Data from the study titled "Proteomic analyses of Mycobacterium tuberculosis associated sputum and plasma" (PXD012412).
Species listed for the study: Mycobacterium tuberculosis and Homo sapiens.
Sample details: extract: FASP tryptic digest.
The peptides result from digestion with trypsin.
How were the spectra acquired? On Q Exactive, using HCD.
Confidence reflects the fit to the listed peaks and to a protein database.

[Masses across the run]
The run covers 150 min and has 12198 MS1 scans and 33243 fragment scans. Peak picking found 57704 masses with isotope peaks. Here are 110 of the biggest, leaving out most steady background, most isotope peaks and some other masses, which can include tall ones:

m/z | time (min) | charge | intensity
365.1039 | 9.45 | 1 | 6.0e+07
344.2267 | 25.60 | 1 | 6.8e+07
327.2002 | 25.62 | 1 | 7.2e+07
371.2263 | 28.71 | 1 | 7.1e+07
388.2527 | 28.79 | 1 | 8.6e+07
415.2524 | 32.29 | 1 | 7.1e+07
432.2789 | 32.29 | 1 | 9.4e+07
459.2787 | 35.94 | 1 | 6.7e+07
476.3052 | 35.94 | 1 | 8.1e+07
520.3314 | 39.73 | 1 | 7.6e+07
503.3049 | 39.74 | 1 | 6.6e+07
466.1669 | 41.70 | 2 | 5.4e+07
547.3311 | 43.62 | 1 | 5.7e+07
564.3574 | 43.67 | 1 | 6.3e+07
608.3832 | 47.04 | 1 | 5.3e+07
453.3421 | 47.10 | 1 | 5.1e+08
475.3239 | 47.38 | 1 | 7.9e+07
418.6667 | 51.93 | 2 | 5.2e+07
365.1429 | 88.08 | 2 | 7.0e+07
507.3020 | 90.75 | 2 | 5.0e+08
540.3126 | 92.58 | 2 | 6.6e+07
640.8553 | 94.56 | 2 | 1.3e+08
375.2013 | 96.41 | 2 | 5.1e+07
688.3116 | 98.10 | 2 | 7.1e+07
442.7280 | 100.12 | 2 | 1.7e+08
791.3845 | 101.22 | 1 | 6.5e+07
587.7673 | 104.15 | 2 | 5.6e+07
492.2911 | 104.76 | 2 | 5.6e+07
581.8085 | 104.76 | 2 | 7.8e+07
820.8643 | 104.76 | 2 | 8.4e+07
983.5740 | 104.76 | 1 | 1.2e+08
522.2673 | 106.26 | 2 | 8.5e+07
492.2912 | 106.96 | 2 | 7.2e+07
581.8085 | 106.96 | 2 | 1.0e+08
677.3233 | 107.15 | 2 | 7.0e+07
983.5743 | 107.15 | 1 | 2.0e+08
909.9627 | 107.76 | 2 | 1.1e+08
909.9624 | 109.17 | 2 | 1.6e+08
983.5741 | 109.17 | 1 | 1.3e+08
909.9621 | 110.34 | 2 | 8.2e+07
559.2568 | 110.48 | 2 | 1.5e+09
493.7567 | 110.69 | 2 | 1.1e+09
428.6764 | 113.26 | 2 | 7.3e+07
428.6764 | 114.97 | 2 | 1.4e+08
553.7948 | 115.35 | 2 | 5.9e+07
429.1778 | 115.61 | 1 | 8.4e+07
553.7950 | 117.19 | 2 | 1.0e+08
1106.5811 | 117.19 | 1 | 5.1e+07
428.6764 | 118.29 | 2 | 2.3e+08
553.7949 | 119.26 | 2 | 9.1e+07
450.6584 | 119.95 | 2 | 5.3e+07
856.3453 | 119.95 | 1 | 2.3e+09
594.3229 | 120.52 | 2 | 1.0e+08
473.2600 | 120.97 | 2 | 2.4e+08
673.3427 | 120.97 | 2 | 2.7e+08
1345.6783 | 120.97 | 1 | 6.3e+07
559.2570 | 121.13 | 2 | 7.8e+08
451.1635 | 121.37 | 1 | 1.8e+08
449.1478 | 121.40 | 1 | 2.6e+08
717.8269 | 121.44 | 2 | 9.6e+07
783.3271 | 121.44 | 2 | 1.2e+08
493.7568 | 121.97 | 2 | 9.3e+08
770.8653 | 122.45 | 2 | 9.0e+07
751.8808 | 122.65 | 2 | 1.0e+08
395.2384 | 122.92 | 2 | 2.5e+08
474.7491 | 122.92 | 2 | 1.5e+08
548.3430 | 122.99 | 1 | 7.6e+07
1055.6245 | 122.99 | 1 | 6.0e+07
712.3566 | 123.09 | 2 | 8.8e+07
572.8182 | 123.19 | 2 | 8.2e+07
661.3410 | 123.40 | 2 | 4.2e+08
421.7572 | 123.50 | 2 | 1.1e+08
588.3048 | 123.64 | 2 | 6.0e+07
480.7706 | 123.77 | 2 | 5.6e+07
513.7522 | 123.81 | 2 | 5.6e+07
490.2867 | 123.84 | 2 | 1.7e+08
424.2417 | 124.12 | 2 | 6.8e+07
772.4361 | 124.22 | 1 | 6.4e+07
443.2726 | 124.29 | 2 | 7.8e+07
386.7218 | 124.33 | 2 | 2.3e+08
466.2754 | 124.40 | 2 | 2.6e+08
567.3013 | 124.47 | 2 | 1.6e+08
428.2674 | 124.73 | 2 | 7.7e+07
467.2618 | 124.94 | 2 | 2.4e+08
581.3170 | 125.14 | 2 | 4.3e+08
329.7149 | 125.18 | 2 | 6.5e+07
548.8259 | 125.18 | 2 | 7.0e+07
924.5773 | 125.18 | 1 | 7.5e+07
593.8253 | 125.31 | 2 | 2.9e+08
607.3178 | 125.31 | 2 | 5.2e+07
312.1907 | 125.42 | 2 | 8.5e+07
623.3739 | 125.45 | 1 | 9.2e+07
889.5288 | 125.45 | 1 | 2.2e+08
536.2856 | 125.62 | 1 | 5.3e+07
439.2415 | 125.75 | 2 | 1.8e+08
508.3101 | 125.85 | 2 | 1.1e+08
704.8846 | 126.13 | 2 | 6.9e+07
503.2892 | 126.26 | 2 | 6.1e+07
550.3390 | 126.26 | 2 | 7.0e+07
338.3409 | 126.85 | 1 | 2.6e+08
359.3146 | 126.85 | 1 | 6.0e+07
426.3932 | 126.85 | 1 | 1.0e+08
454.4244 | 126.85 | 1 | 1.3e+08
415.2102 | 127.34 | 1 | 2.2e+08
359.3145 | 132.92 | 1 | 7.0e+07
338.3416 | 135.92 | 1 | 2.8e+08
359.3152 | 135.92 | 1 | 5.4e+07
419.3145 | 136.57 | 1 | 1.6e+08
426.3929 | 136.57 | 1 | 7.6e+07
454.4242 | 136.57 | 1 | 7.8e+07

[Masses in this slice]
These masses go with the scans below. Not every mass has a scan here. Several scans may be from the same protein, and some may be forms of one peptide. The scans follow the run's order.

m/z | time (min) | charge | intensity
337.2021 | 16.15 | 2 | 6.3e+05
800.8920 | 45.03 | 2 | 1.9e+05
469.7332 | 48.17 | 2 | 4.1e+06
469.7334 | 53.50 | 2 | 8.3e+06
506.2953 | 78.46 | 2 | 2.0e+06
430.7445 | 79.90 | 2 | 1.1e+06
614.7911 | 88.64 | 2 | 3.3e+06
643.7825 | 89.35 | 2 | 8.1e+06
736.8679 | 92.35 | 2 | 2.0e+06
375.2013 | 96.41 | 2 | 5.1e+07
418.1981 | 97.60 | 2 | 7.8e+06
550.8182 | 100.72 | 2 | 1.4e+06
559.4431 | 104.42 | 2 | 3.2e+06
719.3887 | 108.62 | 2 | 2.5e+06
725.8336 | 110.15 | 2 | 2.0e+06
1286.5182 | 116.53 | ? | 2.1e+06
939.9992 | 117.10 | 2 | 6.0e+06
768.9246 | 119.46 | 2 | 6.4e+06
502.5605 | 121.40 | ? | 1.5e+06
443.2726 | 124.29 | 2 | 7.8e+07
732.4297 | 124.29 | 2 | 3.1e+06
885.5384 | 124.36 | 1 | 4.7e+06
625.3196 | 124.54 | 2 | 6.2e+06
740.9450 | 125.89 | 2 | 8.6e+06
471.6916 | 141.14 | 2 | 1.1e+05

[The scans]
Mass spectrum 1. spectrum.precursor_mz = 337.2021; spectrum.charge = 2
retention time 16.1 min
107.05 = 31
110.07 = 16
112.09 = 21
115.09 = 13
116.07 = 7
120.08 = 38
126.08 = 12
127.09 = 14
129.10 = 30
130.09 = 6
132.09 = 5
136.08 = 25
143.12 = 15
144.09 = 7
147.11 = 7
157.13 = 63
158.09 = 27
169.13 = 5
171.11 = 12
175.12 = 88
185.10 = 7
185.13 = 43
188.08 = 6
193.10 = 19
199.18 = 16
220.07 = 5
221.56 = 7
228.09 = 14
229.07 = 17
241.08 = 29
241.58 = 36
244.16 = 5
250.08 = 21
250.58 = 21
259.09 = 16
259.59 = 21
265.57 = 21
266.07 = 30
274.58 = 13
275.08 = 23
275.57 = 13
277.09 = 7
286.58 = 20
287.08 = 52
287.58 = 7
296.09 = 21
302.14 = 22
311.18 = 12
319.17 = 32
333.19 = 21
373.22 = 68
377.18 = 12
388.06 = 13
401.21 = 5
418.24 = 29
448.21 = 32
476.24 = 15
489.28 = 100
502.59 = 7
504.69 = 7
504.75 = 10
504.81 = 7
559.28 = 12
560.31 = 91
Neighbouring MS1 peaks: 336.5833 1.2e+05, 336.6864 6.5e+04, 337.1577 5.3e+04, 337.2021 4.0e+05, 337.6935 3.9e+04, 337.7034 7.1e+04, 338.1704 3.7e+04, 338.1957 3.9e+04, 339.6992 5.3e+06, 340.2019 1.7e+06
Marked peaks:
ion	m/z
R-NH3 immonium	112.09
a(2)	157.13
y(1)-NH3	158.09
y(1)	175.12
b(2)	185.13
y(3)-NH3	302.14
y(3)	319.17
y(4)-NH3	401.21
y(4)	418.24
y(5)	489.28
y(6)	560.31
Top candidate: IAAVGSR
Probability correct: 0.98

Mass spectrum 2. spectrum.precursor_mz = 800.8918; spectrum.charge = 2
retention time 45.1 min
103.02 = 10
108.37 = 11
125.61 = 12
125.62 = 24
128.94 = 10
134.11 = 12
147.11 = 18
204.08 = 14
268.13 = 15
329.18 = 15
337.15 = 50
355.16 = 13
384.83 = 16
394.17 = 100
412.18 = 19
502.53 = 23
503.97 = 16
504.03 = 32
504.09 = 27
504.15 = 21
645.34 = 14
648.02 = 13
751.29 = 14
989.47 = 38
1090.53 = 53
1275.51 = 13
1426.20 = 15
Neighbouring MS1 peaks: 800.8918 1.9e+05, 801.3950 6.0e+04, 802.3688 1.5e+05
Marked peaks:
ion	m/z
y(1)	147.11
b(3)	268.13
y(3)-H2O	329.18
b(4)-H2O	337.15
b(4)	355.16
b(5)-H2O	394.17
b(5)	412.18
y(6)	645.34
y(10)	1090.53
Top candidate: Q[Ammonia-loss]VGSGVTTDQVQAEAK
Probability correct: 0.35

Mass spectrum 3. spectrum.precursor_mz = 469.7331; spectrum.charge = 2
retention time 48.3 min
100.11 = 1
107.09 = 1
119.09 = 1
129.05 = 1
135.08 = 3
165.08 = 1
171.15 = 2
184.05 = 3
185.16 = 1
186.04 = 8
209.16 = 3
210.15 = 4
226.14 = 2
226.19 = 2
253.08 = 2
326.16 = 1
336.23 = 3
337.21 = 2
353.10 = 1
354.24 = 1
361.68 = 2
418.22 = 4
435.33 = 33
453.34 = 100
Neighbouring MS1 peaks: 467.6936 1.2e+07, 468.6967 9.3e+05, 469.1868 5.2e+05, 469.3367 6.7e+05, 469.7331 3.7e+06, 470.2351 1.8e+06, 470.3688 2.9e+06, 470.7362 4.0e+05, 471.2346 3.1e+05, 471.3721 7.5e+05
Marked peaks: nothing assigned
Top candidate: IGLAEEIR plus a calcium ion in place of two protons (+37.947 Da), site not determined
Probability correct: 0.35

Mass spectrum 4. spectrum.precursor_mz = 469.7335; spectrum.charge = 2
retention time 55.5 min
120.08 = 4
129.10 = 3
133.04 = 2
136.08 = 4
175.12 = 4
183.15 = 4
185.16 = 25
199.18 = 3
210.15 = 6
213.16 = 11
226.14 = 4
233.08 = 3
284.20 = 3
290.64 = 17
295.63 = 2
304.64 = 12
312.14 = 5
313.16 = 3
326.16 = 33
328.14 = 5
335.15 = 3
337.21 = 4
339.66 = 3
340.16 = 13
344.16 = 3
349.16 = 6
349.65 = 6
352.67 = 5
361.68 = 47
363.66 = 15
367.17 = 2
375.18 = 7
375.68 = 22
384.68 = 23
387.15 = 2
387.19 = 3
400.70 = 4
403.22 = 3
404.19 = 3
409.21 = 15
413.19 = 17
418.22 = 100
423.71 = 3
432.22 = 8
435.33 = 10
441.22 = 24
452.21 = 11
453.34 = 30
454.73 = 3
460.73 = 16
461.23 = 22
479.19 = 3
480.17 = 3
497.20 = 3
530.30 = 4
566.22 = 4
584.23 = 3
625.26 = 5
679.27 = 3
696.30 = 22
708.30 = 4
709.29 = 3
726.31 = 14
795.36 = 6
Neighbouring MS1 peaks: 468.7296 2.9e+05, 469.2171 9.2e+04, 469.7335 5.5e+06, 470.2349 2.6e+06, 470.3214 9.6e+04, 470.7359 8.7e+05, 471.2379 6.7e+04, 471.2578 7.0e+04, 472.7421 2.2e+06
Marked peaks:
ion	m/z
y(1)	175.12
b(3)	284.20
y(5)++	328.14
y(6)-H2O++	375.68
y(6)++	384.68
y(7)-H2O++	404.19
y(7)++	413.19
precursor-H2O++	460.73
y(4)-H2O	566.22
y(4)	584.23
Top candidate: IGLAEEIR with a calcium ion in place of two protons (+37.947 Da); the site is not settled
Probability correct: 0.90

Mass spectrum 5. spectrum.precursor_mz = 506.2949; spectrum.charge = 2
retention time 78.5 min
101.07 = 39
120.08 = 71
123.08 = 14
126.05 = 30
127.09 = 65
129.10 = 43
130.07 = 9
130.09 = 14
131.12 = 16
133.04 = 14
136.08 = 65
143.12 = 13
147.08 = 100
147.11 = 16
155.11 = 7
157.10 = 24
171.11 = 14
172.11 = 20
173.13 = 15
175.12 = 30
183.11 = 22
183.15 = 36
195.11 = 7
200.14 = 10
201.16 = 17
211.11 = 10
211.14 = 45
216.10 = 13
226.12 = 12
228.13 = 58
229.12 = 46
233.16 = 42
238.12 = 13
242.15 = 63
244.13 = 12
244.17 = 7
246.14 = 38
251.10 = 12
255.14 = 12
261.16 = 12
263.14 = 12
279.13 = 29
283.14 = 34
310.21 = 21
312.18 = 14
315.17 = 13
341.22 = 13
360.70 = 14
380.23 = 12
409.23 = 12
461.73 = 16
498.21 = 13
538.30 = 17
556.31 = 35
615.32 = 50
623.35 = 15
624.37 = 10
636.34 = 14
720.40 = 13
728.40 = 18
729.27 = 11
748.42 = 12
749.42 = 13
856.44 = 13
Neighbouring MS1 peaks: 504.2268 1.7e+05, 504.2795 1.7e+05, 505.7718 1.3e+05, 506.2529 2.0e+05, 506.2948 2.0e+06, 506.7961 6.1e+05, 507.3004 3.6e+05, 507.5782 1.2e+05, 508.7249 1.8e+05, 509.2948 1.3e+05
Marked peaks:
ion	m/z
Q immonium	101.07
y(2)	147.08
y(3)-H2O	228.13
b(2)	242.15
y(3)	246.14
b(3)	341.22
b(5)-H2O	538.30
b(5)	556.31
b(7)-NH3	749.42
Top candidate: LQVNTPLVGA
Probability correct: 0.99

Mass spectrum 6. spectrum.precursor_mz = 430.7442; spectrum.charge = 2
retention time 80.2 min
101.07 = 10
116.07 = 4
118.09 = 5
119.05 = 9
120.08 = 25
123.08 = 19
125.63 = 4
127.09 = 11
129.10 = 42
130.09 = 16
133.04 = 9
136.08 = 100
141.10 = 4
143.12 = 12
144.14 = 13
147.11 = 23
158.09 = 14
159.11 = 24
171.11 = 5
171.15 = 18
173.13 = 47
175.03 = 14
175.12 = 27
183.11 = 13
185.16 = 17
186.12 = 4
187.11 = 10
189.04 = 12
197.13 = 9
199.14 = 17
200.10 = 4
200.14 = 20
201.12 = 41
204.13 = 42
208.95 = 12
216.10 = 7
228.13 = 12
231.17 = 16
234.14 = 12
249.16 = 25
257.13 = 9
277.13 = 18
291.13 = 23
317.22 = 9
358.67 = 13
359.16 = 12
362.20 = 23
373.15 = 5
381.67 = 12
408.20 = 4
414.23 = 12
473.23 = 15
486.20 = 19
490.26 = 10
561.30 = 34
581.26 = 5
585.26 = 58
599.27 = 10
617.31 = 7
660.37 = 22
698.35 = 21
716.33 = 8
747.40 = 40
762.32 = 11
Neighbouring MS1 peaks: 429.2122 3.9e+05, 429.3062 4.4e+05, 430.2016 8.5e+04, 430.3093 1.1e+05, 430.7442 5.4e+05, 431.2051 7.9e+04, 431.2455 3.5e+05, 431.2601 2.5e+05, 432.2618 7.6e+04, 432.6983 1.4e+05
Marked peaks:
ion	m/z
Q immonium	101.07
y(1)-H2O	129.10
y(1)-NH3	130.09
y(1)	147.11
a(2)	173.13
b(2)-H2O	183.11
b(2)	201.12
int(GAS)	216.10
y(2)	234.14
int(AQG)	257.13
y(4)	362.20
y(5)-NH3	473.23
y(5)	490.26
y(6)	561.30
y(7)	660.37
y(8)	747.40
Top candidate: ISVAQGASK
Probability correct: 0.99

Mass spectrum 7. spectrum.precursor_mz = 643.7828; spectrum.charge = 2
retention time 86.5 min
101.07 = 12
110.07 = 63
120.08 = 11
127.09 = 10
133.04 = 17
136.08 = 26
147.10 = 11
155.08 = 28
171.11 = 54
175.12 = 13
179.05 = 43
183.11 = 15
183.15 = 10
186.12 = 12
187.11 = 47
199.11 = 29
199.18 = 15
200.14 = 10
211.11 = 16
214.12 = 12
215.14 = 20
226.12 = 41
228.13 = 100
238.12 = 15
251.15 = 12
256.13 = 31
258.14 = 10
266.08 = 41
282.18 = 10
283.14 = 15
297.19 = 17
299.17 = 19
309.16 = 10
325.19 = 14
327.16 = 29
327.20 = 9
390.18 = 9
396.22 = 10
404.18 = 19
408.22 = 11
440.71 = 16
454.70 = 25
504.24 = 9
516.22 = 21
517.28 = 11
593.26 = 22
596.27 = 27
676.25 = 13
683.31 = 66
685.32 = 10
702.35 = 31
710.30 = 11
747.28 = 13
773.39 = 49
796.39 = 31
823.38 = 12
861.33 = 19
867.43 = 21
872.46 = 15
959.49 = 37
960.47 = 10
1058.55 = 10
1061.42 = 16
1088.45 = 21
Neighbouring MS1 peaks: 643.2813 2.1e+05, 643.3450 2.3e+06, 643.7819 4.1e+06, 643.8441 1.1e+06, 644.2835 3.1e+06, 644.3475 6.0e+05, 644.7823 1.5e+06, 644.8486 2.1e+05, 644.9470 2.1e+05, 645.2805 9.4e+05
Marked peaks:
ion	m/z
H immonium	110.07
C(cam) immonium	133.04
a(2)	171.11
y(1)	179.05
b(2)	199.11
int(PGA)	226.12
a(3)	228.13
b(3)-H2O	238.12
b(3)	256.13
y(2)	266.08
a(4)	299.17
b(4)-H2O	309.16
int(PGAV)	325.19
b(4)	327.16
b(5)-H2O	408.22
b(9)++	454.70
y(4)	516.22
y(11)++	593.26
y(5)	676.25
y(6)	747.28
y(7)	861.33
y(10)	1088.45
Top candidate: TPGAVNAC[Carbamidomethyl]HLSC[Carbamidomethyl]
Probability correct: 0.99

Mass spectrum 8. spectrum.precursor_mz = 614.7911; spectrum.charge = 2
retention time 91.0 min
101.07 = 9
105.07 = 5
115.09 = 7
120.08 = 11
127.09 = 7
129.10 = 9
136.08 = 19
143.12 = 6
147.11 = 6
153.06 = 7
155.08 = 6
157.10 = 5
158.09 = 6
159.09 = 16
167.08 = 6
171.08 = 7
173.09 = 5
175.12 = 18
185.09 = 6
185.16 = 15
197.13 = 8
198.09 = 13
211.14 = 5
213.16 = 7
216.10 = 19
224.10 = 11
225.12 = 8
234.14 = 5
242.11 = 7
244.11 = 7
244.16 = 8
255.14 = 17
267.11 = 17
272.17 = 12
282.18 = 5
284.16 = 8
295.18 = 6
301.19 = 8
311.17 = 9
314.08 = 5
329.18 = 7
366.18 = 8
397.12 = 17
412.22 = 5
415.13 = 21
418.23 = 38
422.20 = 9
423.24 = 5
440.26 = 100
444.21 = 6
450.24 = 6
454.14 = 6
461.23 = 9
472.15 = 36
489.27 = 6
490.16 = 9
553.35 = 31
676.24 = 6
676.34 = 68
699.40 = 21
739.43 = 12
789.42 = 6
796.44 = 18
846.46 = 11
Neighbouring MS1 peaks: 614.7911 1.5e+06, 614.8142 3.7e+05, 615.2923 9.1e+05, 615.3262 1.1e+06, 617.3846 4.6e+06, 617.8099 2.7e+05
Marked peaks:
ion	m/z
y(1)-NH3	158.09
W immonium	159.09
y(1)	175.12
y(2)-NH3	255.14
y(2)	272.17
int(IPA)	282.18
b(3)-H2O	314.08
b(4)-H2O	415.13
y(4)-NH3	423.24
y(4)	440.26
b(5)-H2O	472.15
b(5)	490.16
y(5)	553.35
b(6)	676.24
y(6)	739.43
y(7)	796.44
Top candidate: C[Pyro-carbamidomethyl]TSTGWIPAPR
Probability correct: 0.70

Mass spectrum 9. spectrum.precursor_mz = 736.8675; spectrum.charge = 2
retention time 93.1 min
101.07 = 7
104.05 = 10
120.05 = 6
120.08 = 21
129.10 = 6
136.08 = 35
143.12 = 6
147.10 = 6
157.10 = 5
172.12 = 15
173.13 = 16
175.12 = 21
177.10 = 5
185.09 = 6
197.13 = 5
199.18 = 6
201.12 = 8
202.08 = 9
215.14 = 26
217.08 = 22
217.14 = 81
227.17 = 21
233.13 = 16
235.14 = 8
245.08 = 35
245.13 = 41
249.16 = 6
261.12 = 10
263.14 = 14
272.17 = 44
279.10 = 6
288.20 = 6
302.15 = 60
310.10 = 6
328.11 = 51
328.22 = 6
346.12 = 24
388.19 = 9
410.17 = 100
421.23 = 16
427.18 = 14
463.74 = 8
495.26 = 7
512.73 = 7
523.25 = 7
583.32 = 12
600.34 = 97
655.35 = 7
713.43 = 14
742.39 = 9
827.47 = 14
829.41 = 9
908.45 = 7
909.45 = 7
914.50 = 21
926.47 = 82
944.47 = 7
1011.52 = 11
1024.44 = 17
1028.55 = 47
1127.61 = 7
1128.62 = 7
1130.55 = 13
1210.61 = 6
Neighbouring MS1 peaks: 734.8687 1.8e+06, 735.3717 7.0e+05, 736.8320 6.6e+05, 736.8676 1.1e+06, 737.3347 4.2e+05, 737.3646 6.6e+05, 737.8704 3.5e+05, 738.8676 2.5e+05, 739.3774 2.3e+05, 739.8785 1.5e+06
Marked peaks:
ion	m/z
y(1)	175.12
a(2)	217.08
b(2)	245.08
y(2)	288.20
b(3)-H2O	328.11
b(3)	346.12
b(4)-H2O	427.18
y(5)-NH3	583.32
y(5)	600.34
y(6)	713.43
y(7)	827.47
y(8)	914.50
y(9)-NH3	1011.52
y(9)	1028.55
y(10)	1127.61
y(10) M+1	1128.62
Top candidate: DETVNSNIPTNLR
Probability correct: 0.99

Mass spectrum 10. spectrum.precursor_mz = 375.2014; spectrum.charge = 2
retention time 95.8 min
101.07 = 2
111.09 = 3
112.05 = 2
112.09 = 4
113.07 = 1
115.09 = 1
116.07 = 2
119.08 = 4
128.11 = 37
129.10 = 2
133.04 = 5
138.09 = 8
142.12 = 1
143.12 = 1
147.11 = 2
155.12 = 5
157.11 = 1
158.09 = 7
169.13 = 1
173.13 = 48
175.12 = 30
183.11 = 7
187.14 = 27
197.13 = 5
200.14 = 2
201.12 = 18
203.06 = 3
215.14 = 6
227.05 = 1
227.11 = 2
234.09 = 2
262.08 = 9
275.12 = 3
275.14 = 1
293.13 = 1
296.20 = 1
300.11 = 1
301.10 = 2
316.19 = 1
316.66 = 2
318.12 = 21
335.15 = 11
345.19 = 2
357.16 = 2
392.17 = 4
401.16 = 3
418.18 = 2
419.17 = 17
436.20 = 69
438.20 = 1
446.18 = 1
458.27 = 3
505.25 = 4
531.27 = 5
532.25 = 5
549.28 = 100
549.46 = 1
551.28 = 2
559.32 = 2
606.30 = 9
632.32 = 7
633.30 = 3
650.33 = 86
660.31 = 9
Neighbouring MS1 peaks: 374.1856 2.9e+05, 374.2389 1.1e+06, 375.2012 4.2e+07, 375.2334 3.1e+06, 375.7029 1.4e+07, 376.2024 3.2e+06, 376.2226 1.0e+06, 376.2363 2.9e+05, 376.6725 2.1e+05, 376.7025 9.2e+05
Marked peaks:
ion	m/z
R-NH3 immonium	112.09
y(1)-H2O	157.11
y(1)-NH3	158.09
a(2)	173.13
y(1)	175.12
b(2)-H2O	183.11
b(2)	201.12
y(5)++	275.14
y(6)-H2O++	316.66
y(5)-H2O	531.27
y(5)-NH3	532.25
y(5)	549.28
y(6)-H2O	632.32
y(6)-NH3	633.30
y(6)	650.33
Top candidate: VTAMATR
Probability correct: 0.70

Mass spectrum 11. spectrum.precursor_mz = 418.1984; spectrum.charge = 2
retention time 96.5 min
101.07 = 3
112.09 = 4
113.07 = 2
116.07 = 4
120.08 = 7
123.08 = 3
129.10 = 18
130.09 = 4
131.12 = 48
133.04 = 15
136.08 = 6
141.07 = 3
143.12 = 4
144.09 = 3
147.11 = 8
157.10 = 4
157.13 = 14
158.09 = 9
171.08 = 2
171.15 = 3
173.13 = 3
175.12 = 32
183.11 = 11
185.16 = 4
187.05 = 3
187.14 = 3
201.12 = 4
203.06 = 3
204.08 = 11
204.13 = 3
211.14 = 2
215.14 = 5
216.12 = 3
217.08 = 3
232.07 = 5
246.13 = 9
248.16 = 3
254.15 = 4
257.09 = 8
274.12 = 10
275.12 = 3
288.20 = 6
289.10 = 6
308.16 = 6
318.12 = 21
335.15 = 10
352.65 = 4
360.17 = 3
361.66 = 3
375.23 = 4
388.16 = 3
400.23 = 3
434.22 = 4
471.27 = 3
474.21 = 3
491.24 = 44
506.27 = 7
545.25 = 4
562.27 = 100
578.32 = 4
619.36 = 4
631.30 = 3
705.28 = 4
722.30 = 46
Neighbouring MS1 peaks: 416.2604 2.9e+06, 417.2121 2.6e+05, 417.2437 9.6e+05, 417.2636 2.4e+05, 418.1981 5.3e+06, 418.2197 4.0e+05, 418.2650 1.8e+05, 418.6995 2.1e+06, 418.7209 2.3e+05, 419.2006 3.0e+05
Marked peaks:
ion	m/z
R-NH3 immonium	112.09
C(cam) immonium	133.04
y(1)-NH3	158.09
y(1)	175.12
a(2)	246.13
b(2)	274.12
y(6)++	361.66
int(C[Carbamidomethyl]LGG)	388.16
y(5)-NH3	545.25
y(5)	562.27
y(6)-NH3	705.28
y(6)	722.30
Top candidate: LC[Carbamidomethyl]C[Carbamidomethyl]LGGR
Probability correct: 0.75

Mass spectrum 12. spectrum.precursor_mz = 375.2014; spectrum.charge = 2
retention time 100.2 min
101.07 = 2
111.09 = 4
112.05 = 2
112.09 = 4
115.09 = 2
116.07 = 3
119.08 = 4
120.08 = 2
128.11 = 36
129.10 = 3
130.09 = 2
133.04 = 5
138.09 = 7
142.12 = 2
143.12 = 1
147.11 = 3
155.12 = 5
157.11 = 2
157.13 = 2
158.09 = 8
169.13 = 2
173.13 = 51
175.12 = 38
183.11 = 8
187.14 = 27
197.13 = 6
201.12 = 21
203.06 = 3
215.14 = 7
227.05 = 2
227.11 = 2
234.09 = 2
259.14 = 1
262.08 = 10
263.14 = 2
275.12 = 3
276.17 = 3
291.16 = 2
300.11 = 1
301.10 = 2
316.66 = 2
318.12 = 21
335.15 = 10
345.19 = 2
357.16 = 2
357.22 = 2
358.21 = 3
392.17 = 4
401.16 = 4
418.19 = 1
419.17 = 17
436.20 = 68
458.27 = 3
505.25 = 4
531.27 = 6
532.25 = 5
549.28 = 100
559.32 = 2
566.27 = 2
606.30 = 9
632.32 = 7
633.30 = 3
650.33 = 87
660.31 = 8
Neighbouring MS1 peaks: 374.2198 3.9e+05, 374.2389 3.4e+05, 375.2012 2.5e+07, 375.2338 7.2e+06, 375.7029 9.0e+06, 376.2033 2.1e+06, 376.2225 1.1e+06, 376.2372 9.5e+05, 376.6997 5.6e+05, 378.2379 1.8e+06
Marked peaks:
ion	m/z
R-NH3 immonium	112.09
y(1)-H2O	157.11
y(1)-NH3	158.09
a(2)	173.13
y(1)	175.12
b(2)-H2O	183.11
b(2)	201.12
y(2)-NH3	259.14
y(2)	276.17
y(6)-H2O++	316.66
y(5)-H2O	531.27
y(5)-NH3	532.25
y(5)	549.28
y(6)-H2O	632.32
y(6)-NH3	633.30
y(6)	650.33
Top candidate: VTAMATR
Probability correct: 0.90

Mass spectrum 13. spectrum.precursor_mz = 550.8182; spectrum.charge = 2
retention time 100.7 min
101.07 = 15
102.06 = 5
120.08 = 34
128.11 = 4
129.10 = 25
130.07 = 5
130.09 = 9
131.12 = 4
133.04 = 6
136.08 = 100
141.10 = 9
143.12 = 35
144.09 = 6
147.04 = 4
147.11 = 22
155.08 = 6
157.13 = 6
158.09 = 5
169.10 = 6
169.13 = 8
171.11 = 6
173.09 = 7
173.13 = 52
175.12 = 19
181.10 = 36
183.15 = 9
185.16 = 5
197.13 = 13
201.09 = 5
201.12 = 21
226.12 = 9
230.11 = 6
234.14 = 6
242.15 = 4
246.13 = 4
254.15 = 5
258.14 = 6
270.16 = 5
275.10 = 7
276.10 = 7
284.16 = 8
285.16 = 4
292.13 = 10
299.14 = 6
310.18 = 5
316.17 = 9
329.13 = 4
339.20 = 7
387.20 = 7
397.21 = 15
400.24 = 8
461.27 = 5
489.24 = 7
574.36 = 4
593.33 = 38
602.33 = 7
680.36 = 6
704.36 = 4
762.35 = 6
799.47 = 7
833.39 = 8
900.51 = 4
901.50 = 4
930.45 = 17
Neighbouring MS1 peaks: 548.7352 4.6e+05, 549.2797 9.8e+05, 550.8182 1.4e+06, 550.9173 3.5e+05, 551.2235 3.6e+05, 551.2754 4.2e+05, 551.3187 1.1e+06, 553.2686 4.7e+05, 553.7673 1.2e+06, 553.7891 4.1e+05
Marked peaks:
ion	m/z
Q immonium	101.07
y(1)-H2O	129.10
y(1)-NH3	130.09
y(1)	147.11
a(2)	173.13
b(2)	201.12
y(2)	234.14
b(3)-H2O	284.16
y(7)++	400.24
y(4)	461.27
y(5)	574.36
y(7)	799.47
y(8)	900.51
Top candidate: TVTPQIINSK
Probability correct: 0.99

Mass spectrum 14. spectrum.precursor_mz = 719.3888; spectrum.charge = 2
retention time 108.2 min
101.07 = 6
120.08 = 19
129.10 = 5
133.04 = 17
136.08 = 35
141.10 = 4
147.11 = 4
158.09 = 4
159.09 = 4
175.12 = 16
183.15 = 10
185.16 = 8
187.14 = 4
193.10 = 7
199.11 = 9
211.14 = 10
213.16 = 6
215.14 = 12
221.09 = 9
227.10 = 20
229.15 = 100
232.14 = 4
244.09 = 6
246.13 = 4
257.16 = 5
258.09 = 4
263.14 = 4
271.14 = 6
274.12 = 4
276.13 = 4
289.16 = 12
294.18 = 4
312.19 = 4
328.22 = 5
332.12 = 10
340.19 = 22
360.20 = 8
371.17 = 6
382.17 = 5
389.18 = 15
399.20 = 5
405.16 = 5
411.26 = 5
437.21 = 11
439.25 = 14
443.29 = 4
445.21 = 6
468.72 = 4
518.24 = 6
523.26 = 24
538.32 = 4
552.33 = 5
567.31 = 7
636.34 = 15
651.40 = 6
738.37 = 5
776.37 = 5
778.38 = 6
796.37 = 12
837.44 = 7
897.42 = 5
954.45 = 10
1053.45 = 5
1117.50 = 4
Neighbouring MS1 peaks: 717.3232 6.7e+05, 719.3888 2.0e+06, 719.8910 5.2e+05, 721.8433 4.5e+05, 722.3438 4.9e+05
Marked peaks:
ion	m/z
Q immonium	101.07
C(cam) immonium	133.04
a(2)	185.16
y(2)-H2O	211.14
b(2)	213.16
y(2)	229.15
int(GNV)	271.14
int(LPE)	340.19
y(3)-H2O	371.17
y(3)	389.18
int(VQGN)	399.20
a(4)	411.26
b(4)	439.25
b(5)	552.33
int(PELVQ)	567.31
b(6)	651.40
Top candidate: VLPELVQGNVC[Carbamidomethyl]PL
Probability correct: 0.99

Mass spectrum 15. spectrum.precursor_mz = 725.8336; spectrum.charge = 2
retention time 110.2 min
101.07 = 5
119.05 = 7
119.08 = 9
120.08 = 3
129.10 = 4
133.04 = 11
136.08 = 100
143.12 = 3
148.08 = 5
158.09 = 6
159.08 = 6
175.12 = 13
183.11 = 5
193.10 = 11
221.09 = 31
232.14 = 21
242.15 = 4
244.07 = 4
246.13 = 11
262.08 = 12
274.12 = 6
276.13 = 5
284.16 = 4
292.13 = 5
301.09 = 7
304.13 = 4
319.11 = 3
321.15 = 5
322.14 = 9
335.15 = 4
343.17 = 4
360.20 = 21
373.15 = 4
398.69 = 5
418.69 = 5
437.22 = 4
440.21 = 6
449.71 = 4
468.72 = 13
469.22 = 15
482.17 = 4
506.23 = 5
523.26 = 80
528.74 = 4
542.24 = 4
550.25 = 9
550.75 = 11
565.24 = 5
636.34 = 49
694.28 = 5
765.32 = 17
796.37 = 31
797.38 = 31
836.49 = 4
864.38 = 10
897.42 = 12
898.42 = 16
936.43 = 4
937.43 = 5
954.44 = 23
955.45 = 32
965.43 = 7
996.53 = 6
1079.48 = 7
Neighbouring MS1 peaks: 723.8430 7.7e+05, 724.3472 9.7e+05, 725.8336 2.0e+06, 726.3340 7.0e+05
Marked peaks: nothing assigned
Top candidate: unknown

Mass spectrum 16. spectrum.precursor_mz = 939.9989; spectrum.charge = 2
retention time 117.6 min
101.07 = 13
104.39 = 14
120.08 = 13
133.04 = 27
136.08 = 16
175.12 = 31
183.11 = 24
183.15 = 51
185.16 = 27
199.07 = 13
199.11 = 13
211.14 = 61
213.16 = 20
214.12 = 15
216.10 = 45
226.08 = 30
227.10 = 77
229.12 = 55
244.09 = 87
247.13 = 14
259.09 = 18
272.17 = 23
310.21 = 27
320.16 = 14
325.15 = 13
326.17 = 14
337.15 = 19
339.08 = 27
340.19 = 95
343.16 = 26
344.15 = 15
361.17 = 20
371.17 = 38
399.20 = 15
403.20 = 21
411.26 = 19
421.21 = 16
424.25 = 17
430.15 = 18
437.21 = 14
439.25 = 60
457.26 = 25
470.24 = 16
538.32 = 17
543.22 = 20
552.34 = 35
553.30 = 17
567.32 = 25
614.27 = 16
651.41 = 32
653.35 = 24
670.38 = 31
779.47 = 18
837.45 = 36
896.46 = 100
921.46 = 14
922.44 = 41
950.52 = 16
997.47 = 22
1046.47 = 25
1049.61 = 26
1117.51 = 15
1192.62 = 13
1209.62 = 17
Relative to scan 14, the neutral mass is about 441.22 Da heavier. Shared peaks include that scan's b(2), b(4), b(5) and b(6). Moved by the same mass: scan 14's y(2) to 670.38 (y(6) here).
Marked peaks:
ion	m/z
Q immonium	101.07
C(cam) immonium	133.04
a(2)	185.16
b(2)	213.16
y(2)-H2O	229.12
y(2)	247.13
b(3)	310.21
int(LPE)	340.19
y(3)-H2O	343.16
y(3)-NH3	344.15
y(3)	361.17
int(VQGN)	399.20
a(4)	411.26
int(PLVN)	424.25
b(4)	439.25
int(VC[Carbamidomethyl]PL)	470.24
b(5)	552.34
int(PLVNE)	553.30
b(6)	651.41
y(6)-NH3	653.35
y(6)	670.38
b(7)	779.47
b(9)	950.52
b(10)	1049.61
b(11)-NH3	1192.62
b(11)	1209.62
Top candidate: VLPELVQGNVC[Carbamidomethyl]PLVNEV
Probability correct: 0.99

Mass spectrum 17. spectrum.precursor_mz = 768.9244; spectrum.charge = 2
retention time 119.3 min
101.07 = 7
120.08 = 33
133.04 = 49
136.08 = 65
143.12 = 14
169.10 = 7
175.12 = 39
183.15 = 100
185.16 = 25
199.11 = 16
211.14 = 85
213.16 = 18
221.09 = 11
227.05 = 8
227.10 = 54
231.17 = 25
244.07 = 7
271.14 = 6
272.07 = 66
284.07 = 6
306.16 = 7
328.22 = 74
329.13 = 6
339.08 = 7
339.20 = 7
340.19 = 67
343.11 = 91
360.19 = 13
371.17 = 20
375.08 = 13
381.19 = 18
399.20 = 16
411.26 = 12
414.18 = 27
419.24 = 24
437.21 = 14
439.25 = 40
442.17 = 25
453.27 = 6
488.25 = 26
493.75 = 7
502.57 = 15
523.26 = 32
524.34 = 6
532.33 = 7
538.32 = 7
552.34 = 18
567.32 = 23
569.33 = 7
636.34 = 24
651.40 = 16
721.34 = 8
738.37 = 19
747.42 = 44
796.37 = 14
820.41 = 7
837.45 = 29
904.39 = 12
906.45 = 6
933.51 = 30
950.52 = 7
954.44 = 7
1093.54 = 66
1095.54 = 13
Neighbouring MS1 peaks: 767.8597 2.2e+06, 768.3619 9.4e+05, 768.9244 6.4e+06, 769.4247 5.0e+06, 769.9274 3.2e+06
Compared with scan 14, this peptide measures about 99.07 Da heavier. The peaks in common include that scan's b(2), b(4), b(5) and b(6). Shifted by that mass: that scan's y(2) to 328.22 (y(3) here), y(3) to 488.25 (y(4) here).
Marked peaks:
ion	m/z
Q immonium	101.07
C(cam) immonium	133.04
a(2)	185.16
b(2)	213.16
y(2)	231.17
y(3)	328.22
a(4)	411.26
b(4)	439.25
y(4)	488.25
a(5)	524.34
b(5)	552.34
b(6)	651.40
b(9)	950.52
Top candidate: VLPELVQGNVC[Carbamidomethyl]PLV
Probability correct: 0.99

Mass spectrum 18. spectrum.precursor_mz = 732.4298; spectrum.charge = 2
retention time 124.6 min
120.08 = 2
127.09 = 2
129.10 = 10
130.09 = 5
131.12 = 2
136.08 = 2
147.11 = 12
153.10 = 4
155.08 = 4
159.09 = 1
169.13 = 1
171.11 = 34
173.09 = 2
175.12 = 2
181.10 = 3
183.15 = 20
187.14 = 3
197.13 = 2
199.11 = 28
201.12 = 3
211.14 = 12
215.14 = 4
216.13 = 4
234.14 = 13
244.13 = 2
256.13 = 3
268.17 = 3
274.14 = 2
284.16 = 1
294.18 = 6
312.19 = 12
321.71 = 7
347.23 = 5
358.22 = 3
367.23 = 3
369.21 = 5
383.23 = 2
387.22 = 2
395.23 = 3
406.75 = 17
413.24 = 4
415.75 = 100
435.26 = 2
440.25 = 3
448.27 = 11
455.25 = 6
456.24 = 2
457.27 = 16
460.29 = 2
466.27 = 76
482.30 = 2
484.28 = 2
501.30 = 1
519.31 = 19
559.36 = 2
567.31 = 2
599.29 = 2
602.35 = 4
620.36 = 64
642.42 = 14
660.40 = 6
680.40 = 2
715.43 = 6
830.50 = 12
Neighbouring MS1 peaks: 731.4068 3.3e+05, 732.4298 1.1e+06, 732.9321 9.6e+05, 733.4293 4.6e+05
Marked peaks: nothing assigned
Top candidate: no confident match

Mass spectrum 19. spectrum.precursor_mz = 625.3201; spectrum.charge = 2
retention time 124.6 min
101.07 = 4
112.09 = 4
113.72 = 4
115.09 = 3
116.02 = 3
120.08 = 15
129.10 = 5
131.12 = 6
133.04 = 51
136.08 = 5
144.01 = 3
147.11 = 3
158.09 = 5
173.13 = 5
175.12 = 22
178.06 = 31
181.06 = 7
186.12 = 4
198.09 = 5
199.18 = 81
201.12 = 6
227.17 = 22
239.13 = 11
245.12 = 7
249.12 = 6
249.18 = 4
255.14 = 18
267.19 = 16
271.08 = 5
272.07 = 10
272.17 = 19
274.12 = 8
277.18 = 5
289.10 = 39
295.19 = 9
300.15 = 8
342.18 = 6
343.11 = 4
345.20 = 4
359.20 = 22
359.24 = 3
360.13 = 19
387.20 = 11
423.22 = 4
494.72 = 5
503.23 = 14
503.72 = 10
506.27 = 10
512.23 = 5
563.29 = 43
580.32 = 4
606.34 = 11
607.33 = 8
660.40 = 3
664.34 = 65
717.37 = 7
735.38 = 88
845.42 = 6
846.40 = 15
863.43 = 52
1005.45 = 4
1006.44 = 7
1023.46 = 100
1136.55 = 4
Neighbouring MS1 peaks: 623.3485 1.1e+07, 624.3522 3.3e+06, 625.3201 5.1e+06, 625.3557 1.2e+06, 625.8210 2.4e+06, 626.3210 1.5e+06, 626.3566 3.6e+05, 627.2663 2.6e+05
Marked peaks:
ion	m/z
Q immonium	101.07
R-NH3 immonium	112.09
F immonium	120.08
C(cam) immonium	133.04
y(1)-NH3	158.09
y(1)	175.12
a(2)	199.18
b(2)	227.17
y(2)-NH3	255.14
y(2)	272.17
int(IC[Carbamidomethyl])	274.12
int(C[Carbamidomethyl]Q)	289.10
y(3)-NH3	342.18
y(3)	359.20
int(C[Carbamidomethyl]QA)	360.13
b(3)	387.20
y(8)-H2O++	423.22
y(9)-H2O++	503.23
y(9)-NH3++	503.72
y(4)	506.27
y(9)++	512.23
y(5)	563.29
y(6)	664.34
y(7)-H2O	717.37
y(7)	735.38
y(8)-H2O	845.42
y(8)-NH3	846.40
y(8)	863.43
y(9)-H2O	1005.45
y(9)-NH3	1006.44
y(9)	1023.46
y(10)	1136.55
Top candidate: LIC[Carbamidomethyl]QATGFSPR
Probability correct: 0.99

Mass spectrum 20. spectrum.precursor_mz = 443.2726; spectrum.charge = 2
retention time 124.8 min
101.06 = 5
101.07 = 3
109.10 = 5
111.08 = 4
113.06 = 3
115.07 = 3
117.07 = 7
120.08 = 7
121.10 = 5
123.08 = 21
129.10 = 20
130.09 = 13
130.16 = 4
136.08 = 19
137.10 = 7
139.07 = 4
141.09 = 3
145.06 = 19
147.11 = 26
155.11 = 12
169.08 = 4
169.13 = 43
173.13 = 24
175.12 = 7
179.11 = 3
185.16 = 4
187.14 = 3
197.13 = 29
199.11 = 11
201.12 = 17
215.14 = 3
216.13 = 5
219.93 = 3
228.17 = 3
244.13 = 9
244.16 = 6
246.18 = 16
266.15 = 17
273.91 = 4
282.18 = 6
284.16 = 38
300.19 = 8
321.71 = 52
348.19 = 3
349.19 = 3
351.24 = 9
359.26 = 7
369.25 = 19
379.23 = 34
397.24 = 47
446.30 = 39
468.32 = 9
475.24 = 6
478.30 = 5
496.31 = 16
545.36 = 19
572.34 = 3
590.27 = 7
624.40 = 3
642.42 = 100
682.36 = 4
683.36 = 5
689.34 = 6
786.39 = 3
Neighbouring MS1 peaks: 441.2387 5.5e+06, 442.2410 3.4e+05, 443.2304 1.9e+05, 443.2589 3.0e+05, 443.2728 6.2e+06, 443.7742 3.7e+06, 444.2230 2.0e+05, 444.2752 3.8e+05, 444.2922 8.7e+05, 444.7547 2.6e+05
Marked peaks:
ion	m/z
a(2)	117.07
y(1)-H2O	129.10
y(1)-NH3	130.09
b(2)	145.06
y(1)	147.11
y(4)-NH3++	215.14
a(3)	216.13
y(2)-H2O	228.17
b(3)	244.13
y(2)	246.18
int(PVS-H2O)	266.15
int(VSL-H2O)	282.18
int(PVS)	284.16
int(VSL)	300.19
y(6)++	321.71
y(3)	359.26
int(PVSL)	397.24
y(4)	446.30
int(PVSLV)	496.31
y(5)	545.36
y(6)-H2O	624.40
y(6)	642.42
Top candidate: SGVPVSLVK
Probability correct: 0.99

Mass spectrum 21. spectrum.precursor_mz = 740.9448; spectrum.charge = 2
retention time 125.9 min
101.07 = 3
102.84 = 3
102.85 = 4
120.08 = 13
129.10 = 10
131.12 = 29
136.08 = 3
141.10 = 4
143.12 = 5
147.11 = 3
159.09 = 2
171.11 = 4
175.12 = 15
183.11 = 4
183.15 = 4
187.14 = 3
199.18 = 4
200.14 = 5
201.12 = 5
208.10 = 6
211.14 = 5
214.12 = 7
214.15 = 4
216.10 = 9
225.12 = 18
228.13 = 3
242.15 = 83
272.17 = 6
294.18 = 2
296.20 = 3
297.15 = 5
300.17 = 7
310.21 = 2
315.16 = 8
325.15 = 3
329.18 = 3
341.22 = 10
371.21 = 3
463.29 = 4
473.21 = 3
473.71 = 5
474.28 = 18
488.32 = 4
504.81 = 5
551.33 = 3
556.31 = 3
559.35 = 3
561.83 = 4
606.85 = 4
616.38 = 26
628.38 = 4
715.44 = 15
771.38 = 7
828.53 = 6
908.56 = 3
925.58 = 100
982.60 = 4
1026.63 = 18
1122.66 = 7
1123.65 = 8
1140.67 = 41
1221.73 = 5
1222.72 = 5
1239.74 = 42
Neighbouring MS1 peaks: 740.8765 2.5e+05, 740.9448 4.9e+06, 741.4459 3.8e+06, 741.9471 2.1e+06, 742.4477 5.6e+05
Against scan 5, this peptide measures about 469.30 Da heavier. Shared peaks include that scan's b(2), b(3) and b(5). Shifted by that mass: scan 5's y(2) to 616.38 (y(6) here), y(3) to 715.44 (y(7) here).
Marked peaks:
ion	m/z
Q immonium	101.07
y(1)	175.12
int(SL-H2O)	183.11
int(PL-CO)	183.15
int(QV-CO)	200.14
int(SL)	201.12
int(PL)	211.14
int(VN)	214.12
a(2)	214.15
int(NT)	216.10
b(2)-NH3	225.12
int(QV)	228.13
b(2)	242.15
int(VNT-H2O)	297.15
int(PLV)	310.21
int(VNT)	315.16
int(GASL)	329.18
b(3)	341.22
y(9)++	463.29
y(4)	488.32
y(10)-H2O++	504.81
b(5)	556.31
y(5)	559.35
y(11)-H2O++	561.83
y(6)	616.38
y(7)	715.44
y(8)	828.53
y(9)-NH3	908.56
y(9)	925.58
y(10)	1026.63
y(11)-H2O	1122.66
y(11)-NH3	1123.65
y(11)	1140.67
y(12)-H2O	1221.73
y(12)-NH3	1222.72
y(12)	1239.74
Top candidate: LQVNTPLVGASLLR
Probability correct: 0.99

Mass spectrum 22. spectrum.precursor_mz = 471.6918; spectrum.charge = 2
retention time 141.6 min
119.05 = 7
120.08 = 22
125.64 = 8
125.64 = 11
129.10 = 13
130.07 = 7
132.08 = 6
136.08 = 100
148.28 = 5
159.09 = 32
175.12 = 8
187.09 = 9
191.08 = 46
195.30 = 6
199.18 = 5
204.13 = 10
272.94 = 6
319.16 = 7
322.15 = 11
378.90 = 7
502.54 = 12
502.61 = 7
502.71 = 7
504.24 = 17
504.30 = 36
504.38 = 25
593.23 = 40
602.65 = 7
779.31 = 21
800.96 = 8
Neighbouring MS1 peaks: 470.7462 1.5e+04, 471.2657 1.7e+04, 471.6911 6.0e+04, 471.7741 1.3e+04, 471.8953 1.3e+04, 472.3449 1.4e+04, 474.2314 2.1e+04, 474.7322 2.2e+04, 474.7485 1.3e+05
Marked peaks:
ion	m/z
y(1)-H2O	129.10
Y immonium	136.08
W immonium	159.09
y(2)	204.13
y(3)	319.16
a(2)	322.15
y(5)	593.23
y(6)	779.31
Top candidate: YWC[Carbamidomethyl]NDGK
Probability correct: 0.98

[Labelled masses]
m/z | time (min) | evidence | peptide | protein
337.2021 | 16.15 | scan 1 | IAAVGSR | KRT84 (or a close relative), a contaminant
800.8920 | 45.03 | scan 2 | Q[Ammonia-loss]VGSGVTTDQVQAEAK (only a guess) | IGHM (or a close relative), if the peptide is right
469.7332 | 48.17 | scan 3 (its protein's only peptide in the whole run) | IGLAEEIR with a calcium ion in place of two protons (+37.947 Da); the site is not settled (only a guess) | ACACA, if the peptide is right (rests on one peptide)
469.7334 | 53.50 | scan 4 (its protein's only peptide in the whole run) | IGLAEEIR with a calcium ion in place of two protons (+37.947 Da) (unlocalised) | ACACA (rests on one peptide)
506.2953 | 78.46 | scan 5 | LQVNTPLVGA | BPIFA1
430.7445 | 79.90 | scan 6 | ISVAQGASK | FCGBP
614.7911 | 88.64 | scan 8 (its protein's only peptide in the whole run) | C[Pyro-carbamidomethyl]TSTGWIPAPR (uncertain) | CFH, if the peptide is right (rests on one peptide)
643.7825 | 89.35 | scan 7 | TPGAVNAC[Carbamidomethyl]HLSC[Carbamidomethyl] | LYZ
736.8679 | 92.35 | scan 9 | DETVNSNIPTNLR | FGB
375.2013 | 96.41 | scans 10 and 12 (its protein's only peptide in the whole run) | VTAMATR | FBXO10 (rests on one peptide)
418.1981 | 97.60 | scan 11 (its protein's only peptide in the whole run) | LC[Carbamidomethyl]C[Carbamidomethyl]LGGR (uncertain) | Uncharacterized protein (Q8VJT4), if the peptide is right (rests on one peptide)
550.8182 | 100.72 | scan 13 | TVTPQIINSK | ACTN4
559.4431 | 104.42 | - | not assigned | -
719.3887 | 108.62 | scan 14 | VLPELVQGNVC[Carbamidomethyl]PL | BPIFA1
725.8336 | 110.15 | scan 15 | not assigned | -
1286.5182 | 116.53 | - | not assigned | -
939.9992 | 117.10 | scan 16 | VLPELVQGNVC[Carbamidomethyl]PLVNEV | BPIFA1
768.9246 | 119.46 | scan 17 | VLPELVQGNVC[Carbamidomethyl]PLV | BPIFA1
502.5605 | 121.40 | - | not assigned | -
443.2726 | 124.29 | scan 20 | SGVPVSLVK | BPIFB1
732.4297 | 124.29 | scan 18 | not assigned | -
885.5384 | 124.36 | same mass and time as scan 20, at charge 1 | SGVPVSLVK | BPIFB1
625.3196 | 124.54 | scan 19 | LIC[Carbamidomethyl]QATGFSPR | IGHM (or a close relative)
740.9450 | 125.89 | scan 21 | LQVNTPLVGASLLR | BPIFA1
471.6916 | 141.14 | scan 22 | YWC[Carbamidomethyl]NDGK | LYZ

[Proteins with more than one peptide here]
- Scans 5, 14, 16, 17 and 21: 5 peptides of BPI fold-containing family A member 1 (BPIFA1, Q9NP55). These scans cover residues 139-152 and 214-230 of its 256 residues.
- Scans 7 and 22: 2 peptides of Lysozyme C (LYZ, P61626). These scans cover residues 81-99 of its 148 residues.